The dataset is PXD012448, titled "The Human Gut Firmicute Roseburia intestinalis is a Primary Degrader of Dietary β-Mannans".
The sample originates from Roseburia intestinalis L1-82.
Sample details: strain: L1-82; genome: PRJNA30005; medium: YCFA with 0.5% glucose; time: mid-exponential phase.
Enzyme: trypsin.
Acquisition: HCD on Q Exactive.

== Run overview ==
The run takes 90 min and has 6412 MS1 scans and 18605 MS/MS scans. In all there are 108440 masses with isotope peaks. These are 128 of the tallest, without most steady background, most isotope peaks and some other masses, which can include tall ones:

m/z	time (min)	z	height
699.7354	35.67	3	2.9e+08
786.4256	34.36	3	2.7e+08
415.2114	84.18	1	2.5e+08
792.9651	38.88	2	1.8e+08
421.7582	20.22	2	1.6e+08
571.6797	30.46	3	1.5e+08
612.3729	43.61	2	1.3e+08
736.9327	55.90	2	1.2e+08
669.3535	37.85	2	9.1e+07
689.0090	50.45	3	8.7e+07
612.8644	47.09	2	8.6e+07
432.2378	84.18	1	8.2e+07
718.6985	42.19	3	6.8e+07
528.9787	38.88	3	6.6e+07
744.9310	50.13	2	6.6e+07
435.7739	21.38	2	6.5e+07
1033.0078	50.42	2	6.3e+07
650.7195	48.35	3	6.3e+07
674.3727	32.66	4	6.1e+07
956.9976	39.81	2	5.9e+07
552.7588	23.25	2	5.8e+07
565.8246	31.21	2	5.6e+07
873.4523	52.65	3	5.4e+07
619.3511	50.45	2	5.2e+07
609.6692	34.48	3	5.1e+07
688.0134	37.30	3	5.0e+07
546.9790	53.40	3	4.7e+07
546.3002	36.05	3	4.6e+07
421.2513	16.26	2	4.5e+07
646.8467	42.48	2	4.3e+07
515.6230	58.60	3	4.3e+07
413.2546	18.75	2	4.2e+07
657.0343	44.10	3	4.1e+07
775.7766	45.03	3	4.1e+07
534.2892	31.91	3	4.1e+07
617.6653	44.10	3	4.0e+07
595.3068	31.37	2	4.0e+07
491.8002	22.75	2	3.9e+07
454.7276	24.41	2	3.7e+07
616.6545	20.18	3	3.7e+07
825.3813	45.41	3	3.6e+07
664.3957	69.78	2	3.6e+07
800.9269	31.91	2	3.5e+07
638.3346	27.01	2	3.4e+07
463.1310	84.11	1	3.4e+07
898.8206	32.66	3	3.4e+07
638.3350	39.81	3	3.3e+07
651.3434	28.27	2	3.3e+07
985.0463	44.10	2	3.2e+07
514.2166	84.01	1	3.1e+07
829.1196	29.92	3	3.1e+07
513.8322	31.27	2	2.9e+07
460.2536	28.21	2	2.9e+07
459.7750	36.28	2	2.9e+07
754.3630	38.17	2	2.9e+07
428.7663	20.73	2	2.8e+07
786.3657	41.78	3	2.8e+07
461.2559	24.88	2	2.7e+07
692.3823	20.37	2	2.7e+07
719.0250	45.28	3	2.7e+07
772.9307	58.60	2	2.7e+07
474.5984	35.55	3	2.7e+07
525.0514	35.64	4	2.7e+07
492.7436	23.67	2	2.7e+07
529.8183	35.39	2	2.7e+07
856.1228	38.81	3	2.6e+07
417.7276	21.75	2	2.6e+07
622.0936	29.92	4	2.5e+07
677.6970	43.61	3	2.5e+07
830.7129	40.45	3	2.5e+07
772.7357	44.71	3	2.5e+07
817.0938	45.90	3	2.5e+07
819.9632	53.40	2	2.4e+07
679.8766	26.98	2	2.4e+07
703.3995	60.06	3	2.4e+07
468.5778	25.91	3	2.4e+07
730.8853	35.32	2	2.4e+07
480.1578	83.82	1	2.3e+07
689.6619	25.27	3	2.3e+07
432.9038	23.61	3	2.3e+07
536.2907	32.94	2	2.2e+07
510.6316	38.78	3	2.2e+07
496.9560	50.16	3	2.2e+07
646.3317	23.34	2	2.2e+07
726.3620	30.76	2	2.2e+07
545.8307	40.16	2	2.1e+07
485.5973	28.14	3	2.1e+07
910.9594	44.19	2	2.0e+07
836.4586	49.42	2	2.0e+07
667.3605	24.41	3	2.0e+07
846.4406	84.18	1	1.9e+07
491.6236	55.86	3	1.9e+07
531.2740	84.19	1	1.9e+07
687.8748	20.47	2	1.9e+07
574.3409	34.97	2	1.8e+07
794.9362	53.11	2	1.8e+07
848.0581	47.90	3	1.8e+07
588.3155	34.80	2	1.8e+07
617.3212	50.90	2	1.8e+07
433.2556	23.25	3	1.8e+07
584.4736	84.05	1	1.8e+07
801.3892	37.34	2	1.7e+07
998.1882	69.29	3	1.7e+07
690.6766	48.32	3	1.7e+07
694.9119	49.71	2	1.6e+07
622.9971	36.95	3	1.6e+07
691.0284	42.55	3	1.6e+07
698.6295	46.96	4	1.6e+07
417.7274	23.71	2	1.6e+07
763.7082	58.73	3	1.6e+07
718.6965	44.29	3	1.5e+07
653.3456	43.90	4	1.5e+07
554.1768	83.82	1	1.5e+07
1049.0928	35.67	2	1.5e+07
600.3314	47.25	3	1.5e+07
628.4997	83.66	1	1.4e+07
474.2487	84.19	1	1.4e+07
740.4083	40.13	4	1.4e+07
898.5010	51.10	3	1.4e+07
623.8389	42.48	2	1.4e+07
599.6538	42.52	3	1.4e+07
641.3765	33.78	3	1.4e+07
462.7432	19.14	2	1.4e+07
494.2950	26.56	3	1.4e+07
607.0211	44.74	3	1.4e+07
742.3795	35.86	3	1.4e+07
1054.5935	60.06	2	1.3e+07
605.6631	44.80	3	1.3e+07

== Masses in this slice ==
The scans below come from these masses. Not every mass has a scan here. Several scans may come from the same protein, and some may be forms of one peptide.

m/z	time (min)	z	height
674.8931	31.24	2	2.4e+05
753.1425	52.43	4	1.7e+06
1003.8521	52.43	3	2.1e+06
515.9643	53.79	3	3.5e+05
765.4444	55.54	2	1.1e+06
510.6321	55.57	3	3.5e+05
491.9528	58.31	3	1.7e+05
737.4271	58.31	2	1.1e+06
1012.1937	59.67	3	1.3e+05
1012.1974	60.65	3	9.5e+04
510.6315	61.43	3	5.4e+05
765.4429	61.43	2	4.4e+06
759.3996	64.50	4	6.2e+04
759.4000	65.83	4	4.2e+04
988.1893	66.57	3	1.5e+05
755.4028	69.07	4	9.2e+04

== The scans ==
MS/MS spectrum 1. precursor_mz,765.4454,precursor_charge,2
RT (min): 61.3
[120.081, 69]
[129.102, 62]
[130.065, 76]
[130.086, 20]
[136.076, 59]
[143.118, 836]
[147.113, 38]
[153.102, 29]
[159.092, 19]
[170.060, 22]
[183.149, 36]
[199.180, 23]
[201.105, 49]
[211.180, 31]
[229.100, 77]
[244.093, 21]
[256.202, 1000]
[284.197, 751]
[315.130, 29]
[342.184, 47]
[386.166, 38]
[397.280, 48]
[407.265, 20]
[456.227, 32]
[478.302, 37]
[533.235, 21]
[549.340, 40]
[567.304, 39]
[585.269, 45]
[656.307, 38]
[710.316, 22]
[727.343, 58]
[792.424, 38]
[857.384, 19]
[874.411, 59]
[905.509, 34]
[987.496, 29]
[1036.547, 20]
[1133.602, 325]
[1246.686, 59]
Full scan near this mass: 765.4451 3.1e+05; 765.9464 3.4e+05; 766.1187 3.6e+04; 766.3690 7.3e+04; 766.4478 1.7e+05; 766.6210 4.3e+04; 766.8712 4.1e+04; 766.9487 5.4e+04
Peak annotations: 120.081 Imm-F | 129.102 y1-18 | 130.086 y1-17 | 143.118 a1 | 147.113 y1 | 201.105 int(PM-28) | 229.100 int(PM) | 244.093 int(NE) | 256.202 a2 | 284.197 b2 | 315.130 int(NEA) | 342.184 int(IPM) | 386.166 int(NEAA) | 397.280 b3 | 407.265 y3 | 456.227 int(PMIN) | 478.302 y4 | 549.340 y5 | 567.304 y10^2+ | 585.269 int(PMINE) | 656.307 int(PMINEA) | 792.424 y7 | 905.509 y8 | 1036.547 y9 | 1133.602 y10 | 1246.686 y11
Interpretation: [+57.0215]-ILIPMINEAAFIK (0.70); anything else (0.30)
From: 3-hydroxybutyryl-CoA dehydrogenase (hbd, A0AAQ2UA55), if the peptide is right

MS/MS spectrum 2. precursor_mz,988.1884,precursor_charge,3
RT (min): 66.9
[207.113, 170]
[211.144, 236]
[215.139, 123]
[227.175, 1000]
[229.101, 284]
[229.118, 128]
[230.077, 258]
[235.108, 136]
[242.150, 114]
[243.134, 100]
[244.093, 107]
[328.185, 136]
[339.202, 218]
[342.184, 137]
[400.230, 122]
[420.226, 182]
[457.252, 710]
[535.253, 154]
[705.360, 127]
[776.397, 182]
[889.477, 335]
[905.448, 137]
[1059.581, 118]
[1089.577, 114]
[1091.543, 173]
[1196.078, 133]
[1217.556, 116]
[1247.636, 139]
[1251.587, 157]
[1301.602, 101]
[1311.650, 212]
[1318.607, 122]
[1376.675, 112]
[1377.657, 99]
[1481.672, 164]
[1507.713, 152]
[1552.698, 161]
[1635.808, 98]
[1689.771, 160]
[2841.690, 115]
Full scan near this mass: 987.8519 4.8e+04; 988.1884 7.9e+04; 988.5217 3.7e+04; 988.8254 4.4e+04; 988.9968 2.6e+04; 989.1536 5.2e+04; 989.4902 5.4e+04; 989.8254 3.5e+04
Peak annotations: 227.175 b2 | 242.150 int(IAG) | 342.184 int(IPM) | 420.226 y4 | 535.253 y5 | 705.360 y7 | 776.397 y8 | 889.477 y9 | 1091.543 y11 | 1247.636 y13 | 1311.650 y25^2+ | 1376.675 y14 | 1507.713 y15 | 1635.808 y16
Interpretation: ILIPMINEAAFIKMEGVSDIAGIDAAMK picked at isotope +1 (0.85); anything else (0.15)
From: 3-hydroxybutyryl-CoA dehydrogenase (hbd, A0AAQ2UA55)

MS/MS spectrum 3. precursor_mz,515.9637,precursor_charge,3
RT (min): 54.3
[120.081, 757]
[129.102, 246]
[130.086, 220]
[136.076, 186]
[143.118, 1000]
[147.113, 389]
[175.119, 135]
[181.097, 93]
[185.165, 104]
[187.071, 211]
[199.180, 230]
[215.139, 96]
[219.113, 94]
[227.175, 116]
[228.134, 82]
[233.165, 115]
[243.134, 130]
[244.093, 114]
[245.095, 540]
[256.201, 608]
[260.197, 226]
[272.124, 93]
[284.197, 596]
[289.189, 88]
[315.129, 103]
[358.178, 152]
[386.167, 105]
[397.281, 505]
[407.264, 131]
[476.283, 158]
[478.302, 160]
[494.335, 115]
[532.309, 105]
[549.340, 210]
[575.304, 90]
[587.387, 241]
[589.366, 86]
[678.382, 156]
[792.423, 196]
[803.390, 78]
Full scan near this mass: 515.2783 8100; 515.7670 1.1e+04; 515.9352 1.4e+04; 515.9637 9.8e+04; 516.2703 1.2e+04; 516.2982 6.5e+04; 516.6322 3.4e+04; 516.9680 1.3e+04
Peak annotations: 120.081 Imm-F | 129.102 y1-18 | 130.086 y1-17 | 143.118 a1 | 147.113 y1 | 199.180 int(LI-28) | 219.113 int(AF) | 227.175 int(LI) | 228.134 int(IN) | 244.093 int(NE) | 245.095 int(PM[+15.9949]) | 256.201 a2 | 260.197 y2 | 272.124 int(EAA) | 284.197 b2 | 315.129 int(NEA) | 358.178 int(IPM[+15.9949]) | 386.167 int(NEAA) | 397.281 b3 | 407.264 y3 | 478.302 y4 | 494.335 b4 | 532.309 y5-17 | 549.340 y5 | 575.304 y10^2+ | 678.382 y6 | 792.423 y7
Interpretation: [+57.0215]-ILIPM[+15.9949]INEAAFIK (0.75); anything else (0.25)
From: 3-hydroxybutyryl-CoA dehydrogenase (hbd, A0AAQ2UA55), if the peptide is right

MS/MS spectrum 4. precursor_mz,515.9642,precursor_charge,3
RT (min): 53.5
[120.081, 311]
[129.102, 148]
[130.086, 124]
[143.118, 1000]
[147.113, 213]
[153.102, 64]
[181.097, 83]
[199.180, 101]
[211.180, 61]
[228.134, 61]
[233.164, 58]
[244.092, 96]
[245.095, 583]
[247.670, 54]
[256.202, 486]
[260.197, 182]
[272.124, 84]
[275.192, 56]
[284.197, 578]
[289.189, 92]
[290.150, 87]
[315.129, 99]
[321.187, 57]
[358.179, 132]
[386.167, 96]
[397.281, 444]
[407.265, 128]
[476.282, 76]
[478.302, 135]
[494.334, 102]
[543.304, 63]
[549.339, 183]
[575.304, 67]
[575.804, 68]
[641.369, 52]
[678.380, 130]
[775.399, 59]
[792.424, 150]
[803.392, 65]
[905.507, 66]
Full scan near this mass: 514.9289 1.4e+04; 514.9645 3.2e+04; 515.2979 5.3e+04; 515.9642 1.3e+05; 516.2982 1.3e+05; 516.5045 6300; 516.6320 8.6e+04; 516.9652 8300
Peak annotations: 120.081 Imm-F | 129.102 y1-18 | 130.086 y1-17 | 143.118 a1 | 147.113 y1 | 228.134 int(IN) | 244.092 int(NE) | 245.095 int(PM[+15.9949]) | 256.202 a2 | 260.197 y2 | 272.124 int(EAA) | 284.197 b2 | 290.150 int(AAF) | 315.129 int(NEA) | 358.179 int(IPM[+15.9949]) | 386.167 int(NEAA) | 397.281 b3 | 407.265 y3 | 478.302 y4 | 494.334 b4 | 543.304 y10-64^2+ | 549.339 y5 | 575.304 y10^2+ | 575.804 y10^2+ 13C | 641.369 b5 | 678.380 y6 | 775.399 y7-17 | 792.424 y7 | 905.507 y8
Interpretation: [+57.0215]-ILIPM[+15.9949]INEAAFIK (0.75); anything else (0.25)
From: 3-hydroxybutyryl-CoA dehydrogenase (hbd, A0AAQ2UA55), if the peptide is right

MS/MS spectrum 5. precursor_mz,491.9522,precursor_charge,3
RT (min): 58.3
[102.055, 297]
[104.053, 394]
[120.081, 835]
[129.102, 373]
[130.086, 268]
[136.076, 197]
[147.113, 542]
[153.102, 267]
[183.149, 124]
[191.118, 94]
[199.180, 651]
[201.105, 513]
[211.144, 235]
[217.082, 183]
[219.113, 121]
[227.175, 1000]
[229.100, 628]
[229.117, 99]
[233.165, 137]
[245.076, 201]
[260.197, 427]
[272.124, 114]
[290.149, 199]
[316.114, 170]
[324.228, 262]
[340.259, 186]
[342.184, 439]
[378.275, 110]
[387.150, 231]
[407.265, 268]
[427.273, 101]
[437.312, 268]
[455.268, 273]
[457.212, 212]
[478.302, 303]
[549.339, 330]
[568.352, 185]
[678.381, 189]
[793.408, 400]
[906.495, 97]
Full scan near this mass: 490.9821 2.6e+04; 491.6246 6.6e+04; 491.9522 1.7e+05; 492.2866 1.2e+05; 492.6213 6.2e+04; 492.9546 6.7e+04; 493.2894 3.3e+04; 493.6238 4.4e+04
Peak annotations: 102.055 Imm-E | 104.053 Imm-M | 120.081 Imm-F | 129.102 y1-18 | 130.086 y1-17 | 147.113 y1 | 183.149 int(IP-28) | 191.118 int(AF-28) | 199.180 a2 | 201.105 int(PM-28) | 211.144 int(IP) | 217.082 int(N[+0.9840]E-28) | 219.113 int(AF) | 227.175 b2 | 229.100 int(PM) | 229.117 int(IN[+0.9840]) | 245.076 int(N[+0.9840]E) | 260.197 y2 | 272.124 int(EAA) | 290.149 int(AAF) | 316.114 int(N[+0.9840]EA) | 324.228 int(LIP) | 340.259 b3 | 342.184 int(IPM) | 387.150 int(N[+0.9840]EAA) | 407.265 y3 | 437.312 b4 | 455.268 int(LIPM) | 457.212 int(PMIN[+0.9840]) | 478.302 y4 | 549.339 y5 | 568.352 b5 | 678.381 y6 | 793.408 y7 | 906.495 y8
Interpretation: ILIPMIN[+0.9840]EAAFIK (0.99)
From: 3-hydroxybutyryl-CoA dehydrogenase (hbd, A0AAQ2UA55)

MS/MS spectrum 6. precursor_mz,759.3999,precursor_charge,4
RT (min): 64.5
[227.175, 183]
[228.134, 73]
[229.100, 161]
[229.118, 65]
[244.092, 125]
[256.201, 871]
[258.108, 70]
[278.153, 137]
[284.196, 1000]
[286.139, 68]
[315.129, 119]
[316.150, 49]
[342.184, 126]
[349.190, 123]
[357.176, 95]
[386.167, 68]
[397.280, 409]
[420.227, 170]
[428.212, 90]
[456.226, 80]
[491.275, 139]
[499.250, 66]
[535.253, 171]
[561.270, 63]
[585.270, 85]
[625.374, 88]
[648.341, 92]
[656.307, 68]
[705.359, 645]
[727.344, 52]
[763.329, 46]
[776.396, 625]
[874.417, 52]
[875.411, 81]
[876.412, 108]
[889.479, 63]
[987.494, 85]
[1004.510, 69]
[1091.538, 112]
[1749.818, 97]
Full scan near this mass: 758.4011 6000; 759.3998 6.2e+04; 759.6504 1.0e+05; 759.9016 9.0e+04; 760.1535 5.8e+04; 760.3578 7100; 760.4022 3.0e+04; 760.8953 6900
Peak annotations: 227.175 int(LI) | 228.134 int(IN) | 229.100 int(PM) | 229.118 int(DI) | 244.092 int(NE) | 256.201 a2 | 258.108 int(DAA) | 278.153 y2 | 284.196 b2 | 286.139 int(EGV) | 315.129 int(NEA) | 316.150 int(SDI) | 342.184 int(IPM) | 349.190 y3 | 357.176 int(INE) | 386.167 int(NEAA) | 397.280 b3 | 420.227 y4 | 428.212 int(INEA) | 456.226 int(PMIN) | 535.253 y5 | 585.270 int(PMINE) | 625.374 b5 | 648.341 y6 | 656.307 int(PMINEA) | 705.359 y7 | 776.396 y8 | 889.479 y9 | 1004.510 y10 | 1091.538 y11
Interpretation: [+57.0215]-ILIPMINEAAFIKM[+15.9949]EGVSDIAGIDAAMK (0.40); anything else (0.60)
From: 3-hydroxybutyryl-CoA dehydrogenase (hbd, A0AAQ2UA55), if the peptide is right

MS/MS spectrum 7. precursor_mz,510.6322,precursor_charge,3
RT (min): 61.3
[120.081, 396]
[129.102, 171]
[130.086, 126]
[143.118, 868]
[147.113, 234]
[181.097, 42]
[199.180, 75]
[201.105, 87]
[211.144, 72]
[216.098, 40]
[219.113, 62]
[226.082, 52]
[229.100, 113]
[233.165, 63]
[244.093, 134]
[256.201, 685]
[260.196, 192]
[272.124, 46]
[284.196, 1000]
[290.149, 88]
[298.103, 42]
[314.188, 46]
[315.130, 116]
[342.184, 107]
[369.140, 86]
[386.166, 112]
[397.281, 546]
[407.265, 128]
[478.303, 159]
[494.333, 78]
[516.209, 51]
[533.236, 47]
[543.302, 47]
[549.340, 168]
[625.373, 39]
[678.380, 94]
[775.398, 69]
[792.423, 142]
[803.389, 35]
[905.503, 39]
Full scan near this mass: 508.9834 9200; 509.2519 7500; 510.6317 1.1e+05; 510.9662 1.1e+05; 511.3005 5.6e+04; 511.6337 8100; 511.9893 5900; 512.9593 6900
Against scan 5, this peptide measures about 56.04 Da heavier. Shared peaks include scan 5's y1, y2, y3, y4, y5 and y6.
Peak annotations: 120.081 Imm-F | 129.102 y1-18 | 130.086 y1-17 | 143.118 a1 | 147.113 y1 | 201.105 int(PM-28) | 211.144 int(IP) | 216.098 int(NE-28) | 219.113 int(AF) | 226.082 int(NE-18) | 229.100 int(PM) | 244.093 int(NE) | 256.201 a2 | 260.196 y2 | 272.124 int(EAA) | 284.196 b2 | 290.149 int(AAF) | 315.130 int(NEA) | 342.184 int(IPM) | 386.166 int(NEAA) | 397.281 b3 | 407.265 y3 | 478.303 y4 | 494.333 b4 | 549.340 y5 | 625.373 b5 | 678.380 y6 | 775.398 y7-17 | 792.423 y7 | 905.503 y8
Interpretation: [+57.0215]-ILIPMINEAAFIK (0.75); anything else (0.25)
From: 3-hydroxybutyryl-CoA dehydrogenase (hbd, A0AAQ2UA55), if the peptide is right

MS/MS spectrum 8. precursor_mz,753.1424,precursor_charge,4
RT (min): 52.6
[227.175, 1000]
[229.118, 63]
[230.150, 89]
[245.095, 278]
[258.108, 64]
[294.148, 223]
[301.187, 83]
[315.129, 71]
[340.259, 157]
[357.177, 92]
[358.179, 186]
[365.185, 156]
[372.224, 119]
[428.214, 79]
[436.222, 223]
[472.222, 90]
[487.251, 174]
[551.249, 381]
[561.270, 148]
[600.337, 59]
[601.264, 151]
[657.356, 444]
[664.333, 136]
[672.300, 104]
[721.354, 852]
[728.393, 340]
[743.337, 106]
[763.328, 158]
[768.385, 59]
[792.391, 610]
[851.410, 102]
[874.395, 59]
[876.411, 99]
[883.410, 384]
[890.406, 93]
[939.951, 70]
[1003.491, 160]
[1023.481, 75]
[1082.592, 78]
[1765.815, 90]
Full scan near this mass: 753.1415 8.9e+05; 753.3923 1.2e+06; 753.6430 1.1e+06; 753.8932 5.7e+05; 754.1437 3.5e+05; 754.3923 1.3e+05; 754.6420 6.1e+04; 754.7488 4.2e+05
Peak annotations: 227.175 b2 | 229.118 int(DI) | 230.150 y2-64 | 258.108 int(DAA) | 294.148 y2 | 301.187 y3-64 | 315.129 int(NEA) | 340.259 b3 | 357.177 int(INE) | 365.185 y3 | 372.224 y4-64 | 428.214 int(INEA) | 436.222 y4 | 487.251 y5-64 | 551.249 y5 | 600.337 b5 | 657.356 y7-64 | 664.333 y6 | 721.354 y7 | 728.393 y8-64 | 792.391 y8
Interpretation: ILIPM[+31.9898]INEAAFIKMEGVSDIAGIDAAM[+15.9949]K (0.25); ILIPMINEAAFIKM[+31.9898]EGVSDIAGIDAAM[+15.9949]K (0.10); anything else (0.65)
The fragments leave the site open.
From: 3-hydroxybutyryl-CoA dehydrogenase (hbd, A0AAQ2UA55), if the peptide is right

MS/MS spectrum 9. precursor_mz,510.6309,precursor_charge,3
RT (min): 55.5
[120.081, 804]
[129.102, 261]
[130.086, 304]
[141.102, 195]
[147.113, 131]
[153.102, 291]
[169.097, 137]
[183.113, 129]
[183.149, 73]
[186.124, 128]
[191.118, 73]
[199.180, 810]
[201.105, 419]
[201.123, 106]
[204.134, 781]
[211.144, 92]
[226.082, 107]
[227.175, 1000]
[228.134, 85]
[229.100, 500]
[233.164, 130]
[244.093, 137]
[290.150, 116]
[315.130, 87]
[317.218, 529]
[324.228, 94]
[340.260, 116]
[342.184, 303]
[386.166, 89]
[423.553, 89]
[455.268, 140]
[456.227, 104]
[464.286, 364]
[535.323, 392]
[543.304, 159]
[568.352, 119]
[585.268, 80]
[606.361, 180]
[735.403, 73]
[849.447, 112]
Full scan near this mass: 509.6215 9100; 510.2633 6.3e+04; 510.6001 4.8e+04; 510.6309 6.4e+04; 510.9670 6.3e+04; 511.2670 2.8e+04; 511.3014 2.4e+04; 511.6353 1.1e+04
Peak annotations: none
Interpretation: no confident match

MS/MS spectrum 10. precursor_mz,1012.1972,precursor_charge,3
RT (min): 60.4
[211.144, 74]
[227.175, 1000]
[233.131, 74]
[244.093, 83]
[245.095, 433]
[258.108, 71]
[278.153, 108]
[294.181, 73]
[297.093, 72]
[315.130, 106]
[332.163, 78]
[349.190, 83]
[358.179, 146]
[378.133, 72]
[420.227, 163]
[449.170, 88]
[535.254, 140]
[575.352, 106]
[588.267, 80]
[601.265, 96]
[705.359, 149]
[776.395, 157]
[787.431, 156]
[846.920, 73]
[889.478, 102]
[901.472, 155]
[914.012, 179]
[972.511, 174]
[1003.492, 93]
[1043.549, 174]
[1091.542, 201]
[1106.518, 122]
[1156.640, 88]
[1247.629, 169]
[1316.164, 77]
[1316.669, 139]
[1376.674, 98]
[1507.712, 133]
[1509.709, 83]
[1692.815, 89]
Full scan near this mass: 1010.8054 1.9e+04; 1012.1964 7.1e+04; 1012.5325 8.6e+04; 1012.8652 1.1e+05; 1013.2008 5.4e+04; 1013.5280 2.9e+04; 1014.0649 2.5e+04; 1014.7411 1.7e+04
Peak annotations: 211.144 int(IP) | 227.175 b2 | 244.093 int(NE) | 245.095 int(PM[+15.9949]) | 258.108 int(DAA) | 278.153 y2 | 315.130 int(NEA) | 332.163 y3-17 | 349.190 y3 | 358.179 int(IPM[+15.9949]) | 420.227 y4 | 535.254 y5 | 601.265 int(PM[+15.9949]INE) | 705.359 y7 | 776.395 y8 | 846.920 y16^2+ | 889.478 y9 | 972.511 b17^2+ | 1091.542 y11 | 1247.629 y13 | 1376.674 y14 | 1507.712 y15 | 1692.815 y16
Interpretation: ILIPM[+15.9949]INEAAFIK[+57.0215]MEGVSDIAGIDAAMK (0.40); anything else (0.60)
From: 3-hydroxybutyryl-CoA dehydrogenase (hbd, A0AAQ2UA55), if the peptide is right

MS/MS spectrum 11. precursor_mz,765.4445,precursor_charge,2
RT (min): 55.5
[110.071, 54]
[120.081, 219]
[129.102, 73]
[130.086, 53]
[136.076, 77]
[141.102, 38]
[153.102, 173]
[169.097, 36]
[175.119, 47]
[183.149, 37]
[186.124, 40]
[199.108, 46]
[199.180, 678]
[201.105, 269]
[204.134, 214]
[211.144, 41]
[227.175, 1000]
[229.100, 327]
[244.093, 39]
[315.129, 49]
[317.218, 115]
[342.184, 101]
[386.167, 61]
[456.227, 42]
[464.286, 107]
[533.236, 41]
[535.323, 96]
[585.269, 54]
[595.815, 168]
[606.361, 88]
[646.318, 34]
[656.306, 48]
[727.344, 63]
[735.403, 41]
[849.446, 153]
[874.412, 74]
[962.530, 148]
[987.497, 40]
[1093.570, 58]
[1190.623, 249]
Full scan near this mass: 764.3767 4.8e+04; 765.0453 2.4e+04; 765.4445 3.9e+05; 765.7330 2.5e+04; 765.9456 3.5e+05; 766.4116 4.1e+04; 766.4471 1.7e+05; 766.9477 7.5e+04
Peak annotations: none
Interpretation: no reliable match

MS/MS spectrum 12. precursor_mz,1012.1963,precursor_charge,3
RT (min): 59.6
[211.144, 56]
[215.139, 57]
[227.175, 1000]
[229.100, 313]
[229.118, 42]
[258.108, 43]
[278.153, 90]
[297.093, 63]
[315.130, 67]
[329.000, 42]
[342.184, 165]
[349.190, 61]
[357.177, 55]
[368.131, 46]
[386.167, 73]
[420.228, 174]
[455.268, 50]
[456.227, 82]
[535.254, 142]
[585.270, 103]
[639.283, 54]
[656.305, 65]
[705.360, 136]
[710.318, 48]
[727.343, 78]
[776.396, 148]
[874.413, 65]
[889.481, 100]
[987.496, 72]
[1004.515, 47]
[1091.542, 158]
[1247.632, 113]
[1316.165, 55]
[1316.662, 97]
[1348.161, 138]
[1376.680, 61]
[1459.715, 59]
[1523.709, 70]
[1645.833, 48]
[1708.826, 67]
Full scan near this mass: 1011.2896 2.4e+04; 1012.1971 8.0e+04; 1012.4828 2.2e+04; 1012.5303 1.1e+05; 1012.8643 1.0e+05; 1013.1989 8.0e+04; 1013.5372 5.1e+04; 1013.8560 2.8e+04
Peak annotations: 211.144 int(IP) | 227.175 b2 | 229.100 int(PM) | 229.118 int(DI) | 258.108 int(DAA) | 278.153 y2 | 315.130 int(NEA) | 342.184 int(IPM) | 349.190 y3 | 357.177 int(INE) | 386.167 int(NEAA) | 420.228 y4 | 455.268 int(LIPM) | 456.227 int(PMIN) | 535.254 y5 | 585.270 int(PMINE) | 656.305 int(PMINEA) | 705.360 y7 | 776.396 y8 | 889.481 y9 | 1004.515 y10 | 1091.542 y11 | 1247.632 y13 | 1316.165 y25-64^2+ | 1316.662 y25-64^2+ 13C | 1348.161 y25^2+ | 1376.680 y14 | 1459.715 y15-64 | 1523.709 y15 | 1708.826 y16
Interpretation: ILIPMINEAAFIK[+57.0215]M[+15.9949]EGVSDIAGIDAAMK (0.80); anything else (0.20)
From: 3-hydroxybutyryl-CoA dehydrogenase (hbd, A0AAQ2UA55), if the peptide is right

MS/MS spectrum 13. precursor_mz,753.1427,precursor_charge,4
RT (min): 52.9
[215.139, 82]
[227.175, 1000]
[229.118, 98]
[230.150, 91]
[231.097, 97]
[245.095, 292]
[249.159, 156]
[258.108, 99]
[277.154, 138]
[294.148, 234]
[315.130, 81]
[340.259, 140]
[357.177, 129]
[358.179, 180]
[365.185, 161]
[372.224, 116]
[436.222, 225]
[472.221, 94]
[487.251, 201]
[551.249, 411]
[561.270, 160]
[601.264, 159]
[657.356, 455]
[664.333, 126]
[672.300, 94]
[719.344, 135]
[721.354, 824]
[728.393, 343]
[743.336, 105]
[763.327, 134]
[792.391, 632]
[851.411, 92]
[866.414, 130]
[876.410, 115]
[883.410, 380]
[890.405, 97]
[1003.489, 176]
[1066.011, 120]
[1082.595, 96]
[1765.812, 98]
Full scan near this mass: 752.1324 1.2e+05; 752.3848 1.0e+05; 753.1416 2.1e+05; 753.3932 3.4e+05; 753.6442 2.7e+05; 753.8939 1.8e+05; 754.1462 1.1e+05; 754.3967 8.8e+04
Peak annotations: 227.175 b2 | 229.118 int(DI) | 230.150 y2-64 | 258.108 int(DAA) | 294.148 y2 | 315.130 int(NEA) | 340.259 b3 | 357.177 int(INE) | 365.185 y3 | 372.224 y4-64 | 436.222 y4 | 487.251 y5-64 | 551.249 y5 | 657.356 y7-64 | 664.333 y6 | 721.354 y7 | 728.393 y8-64 | 792.391 y8
Interpretation: ILIPMINEAAFIKM[+31.9898]EGVSDIAGIDAAM[+15.9949]K (0.20); ILIPM[+31.9898]INEAAFIKMEGVSDIAGIDAAM[+15.9949]K (0.15); anything else (0.65)
The fragments leave the site open.
From: 3-hydroxybutyryl-CoA dehydrogenase (hbd, A0AAQ2UA55), if the peptide is right

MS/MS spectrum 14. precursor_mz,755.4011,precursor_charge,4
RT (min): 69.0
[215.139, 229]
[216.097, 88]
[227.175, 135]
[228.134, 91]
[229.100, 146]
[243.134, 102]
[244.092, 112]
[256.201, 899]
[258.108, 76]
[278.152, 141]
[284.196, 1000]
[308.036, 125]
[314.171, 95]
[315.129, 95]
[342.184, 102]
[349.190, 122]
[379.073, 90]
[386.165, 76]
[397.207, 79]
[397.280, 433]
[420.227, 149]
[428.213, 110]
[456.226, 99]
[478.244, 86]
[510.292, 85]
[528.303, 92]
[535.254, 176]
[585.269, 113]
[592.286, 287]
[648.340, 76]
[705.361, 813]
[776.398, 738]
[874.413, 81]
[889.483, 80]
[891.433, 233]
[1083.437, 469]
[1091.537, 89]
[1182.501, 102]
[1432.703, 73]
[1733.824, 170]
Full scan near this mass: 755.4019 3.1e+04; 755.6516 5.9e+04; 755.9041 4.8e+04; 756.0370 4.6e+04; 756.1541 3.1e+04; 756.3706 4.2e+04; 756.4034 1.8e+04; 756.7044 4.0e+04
Peak annotations: 216.097 int(NE-28) | 227.175 int(LI) | 228.134 int(IN) | 229.100 int(PM) | 244.092 int(NE) | 256.201 a2 | 258.108 int(DAA) | 278.152 y2 | 284.196 b2 | 315.129 int(NEA) | 342.184 int(IPM) | 349.190 y3 | 386.165 int(NEAA) | 397.280 b3 | 420.227 y4 | 428.213 int(INEA) | 456.226 int(PMIN) | 535.254 y5 | 585.269 int(PMINE) | 648.340 y6 | 705.361 y7 | 776.398 y8 | 889.483 y9 | 1091.537 y11
Interpretation: [+57.0215]-ILIPMINEAAFIKMEGVSDIAGIDAAMK (0.40); anything else (0.60)
From: 3-hydroxybutyryl-CoA dehydrogenase (hbd, A0AAQ2UA55), if the peptide is right

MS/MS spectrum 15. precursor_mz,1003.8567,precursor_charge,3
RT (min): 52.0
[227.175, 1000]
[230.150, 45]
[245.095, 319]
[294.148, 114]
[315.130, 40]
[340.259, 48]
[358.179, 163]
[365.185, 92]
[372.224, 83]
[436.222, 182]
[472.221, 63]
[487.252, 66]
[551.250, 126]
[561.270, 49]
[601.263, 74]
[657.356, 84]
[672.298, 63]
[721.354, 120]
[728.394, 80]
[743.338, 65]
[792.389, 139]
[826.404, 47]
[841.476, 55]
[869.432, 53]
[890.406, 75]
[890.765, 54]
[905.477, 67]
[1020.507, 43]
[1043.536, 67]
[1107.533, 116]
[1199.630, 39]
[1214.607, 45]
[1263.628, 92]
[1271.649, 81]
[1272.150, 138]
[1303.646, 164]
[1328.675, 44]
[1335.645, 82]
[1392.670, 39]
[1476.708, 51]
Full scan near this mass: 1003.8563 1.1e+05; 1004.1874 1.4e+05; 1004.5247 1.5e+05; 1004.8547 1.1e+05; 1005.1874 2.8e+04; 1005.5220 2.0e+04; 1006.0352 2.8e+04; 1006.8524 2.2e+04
Peak annotations: 227.175 b2 | 230.150 y2-64 | 294.148 y2 | 315.130 int(NEA) | 340.259 b3 | 365.185 y3 | 372.224 y4-64 | 436.222 y4 | 487.252 y5-64 | 551.250 y5 | 657.356 y7-64 | 721.354 y7 | 728.394 y8-64 | 792.389 y8 | 826.404 y16^2+ | 841.476 y9-64 | 890.765 y25^3+ | 905.477 y9 | 1020.507 y10 | 1043.536 y11-64 | 1107.533 y11 | 1199.630 y13-64 | 1263.628 y13 | 1303.646 y25-64^2+ | 1328.675 y14-64 | 1335.645 y25^2+ | 1392.670 y14
Interpretation: ILIPM[+31.9898]INEAAFIKMEGVSDIAGIDAAM[+15.9949]K (0.70); ILIPMINEAAFIKM[+31.9898]EGVSDIAGIDAAM[+15.9949]K (0.10); anything else (0.20)
The fragments leave the site open.
From: 3-hydroxybutyryl-CoA dehydrogenase (hbd, A0AAQ2UA55), if the peptide is right

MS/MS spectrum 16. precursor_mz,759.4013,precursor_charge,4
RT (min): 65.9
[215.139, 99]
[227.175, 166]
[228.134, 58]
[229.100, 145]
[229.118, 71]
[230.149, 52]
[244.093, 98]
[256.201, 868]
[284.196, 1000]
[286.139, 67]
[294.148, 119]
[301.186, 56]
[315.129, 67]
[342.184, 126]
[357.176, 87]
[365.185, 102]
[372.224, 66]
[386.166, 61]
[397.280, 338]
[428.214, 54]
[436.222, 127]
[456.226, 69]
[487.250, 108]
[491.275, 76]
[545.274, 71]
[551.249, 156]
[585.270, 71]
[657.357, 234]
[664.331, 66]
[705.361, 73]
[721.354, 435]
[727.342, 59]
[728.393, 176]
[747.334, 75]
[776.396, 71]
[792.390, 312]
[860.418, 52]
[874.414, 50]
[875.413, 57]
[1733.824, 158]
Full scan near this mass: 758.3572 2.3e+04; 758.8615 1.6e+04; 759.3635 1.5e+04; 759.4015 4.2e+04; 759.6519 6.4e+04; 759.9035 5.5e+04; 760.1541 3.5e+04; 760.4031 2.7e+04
Peak annotations: 227.175 int(LI) | 228.134 int(IN) | 229.100 int(PM) | 229.118 int(DI) | 230.149 y2-64 | 244.093 int(NE) | 256.201 a2 | 284.196 b2 | 286.139 int(EGV) | 294.148 y2 | 301.186 y3-64 | 315.129 int(NEA) | 342.184 int(IPM) | 357.176 int(INE) | 365.185 y3 | 372.224 y4-64 | 386.166 int(NEAA) | 397.280 b3 | 428.214 int(INEA) | 436.222 y4 | 456.226 int(PMIN) | 487.250 y5-64 | 551.249 y5 | 585.270 int(PMINE) | 657.357 y7-64 | 664.331 y6 | 721.354 y7 | 728.393 y8-64 | 792.390 y8
Interpretation: [+57.0215]-ILIPMINEAAFIKMEGVSDIAGIDAAM[+15.9949]K (0.35); anything else (0.65)
From: 3-hydroxybutyryl-CoA dehydrogenase (hbd, A0AAQ2UA55), if the peptide is right

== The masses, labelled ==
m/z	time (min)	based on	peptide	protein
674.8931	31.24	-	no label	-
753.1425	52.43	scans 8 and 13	ILIPM[+31.9898]INEAAFIKMEGVSDIAGIDAAM[+15.9949]K (only a guess)	hbd, if the peptide is right
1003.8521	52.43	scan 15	ILIPM[+31.9898]INEAAFIKMEGVSDIAGIDAAM[+15.9949]K (uncertain)	hbd, if the peptide is right
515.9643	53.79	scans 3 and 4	[+57.0215]-ILIPM[+15.9949]INEAAFIK (uncertain)	hbd, if the peptide is right
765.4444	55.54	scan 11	no label	-
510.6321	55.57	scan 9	no label	-
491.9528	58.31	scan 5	ILIPMIN[+0.9840]EAAFIK	hbd
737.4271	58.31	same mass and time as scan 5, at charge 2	ILIPMIN[+0.9840]EAAFIK	hbd
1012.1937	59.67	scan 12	ILIPMINEAAFIK[+57.0215]M[+15.9949]EGVSDIAGIDAAMK (uncertain)	hbd, if the peptide is right
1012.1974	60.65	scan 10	ILIPM[+15.9949]INEAAFIK[+57.0215]MEGVSDIAGIDAAMK (only a guess)	hbd, if the peptide is right
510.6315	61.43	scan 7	[+57.0215]-ILIPMINEAAFIK (uncertain)	hbd, if the peptide is right
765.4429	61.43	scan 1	[+57.0215]-ILIPMINEAAFIK (uncertain)	hbd, if the peptide is right
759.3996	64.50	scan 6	[+57.0215]-ILIPMINEAAFIKM[+15.9949]EGVSDIAGIDAAMK (only a guess)	hbd, if the peptide is right
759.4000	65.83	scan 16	[+57.0215]-ILIPMINEAAFIKMEGVSDIAGIDAAM[+15.9949]K (only a guess)	hbd, if the peptide is right
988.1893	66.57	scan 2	ILIPMINEAAFIKMEGVSDIAGIDAAMK picked at isotope +1	hbd
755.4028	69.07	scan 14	[+57.0215]-ILIPMINEAAFIKMEGVSDIAGIDAAMK (only a guess)	hbd, if the peptide is right

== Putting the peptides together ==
- Scans 2 and 5: 2 peptides of 3-hydroxybutyryl-CoA dehydrogenase (hbd, A0AAQ2UA55). These scans cover residues 188-215 of its 290 residues. Scans 1, 3, 4, 6, 7, 8, 10, 12, 13, 14, 15 and 16 may belong here too.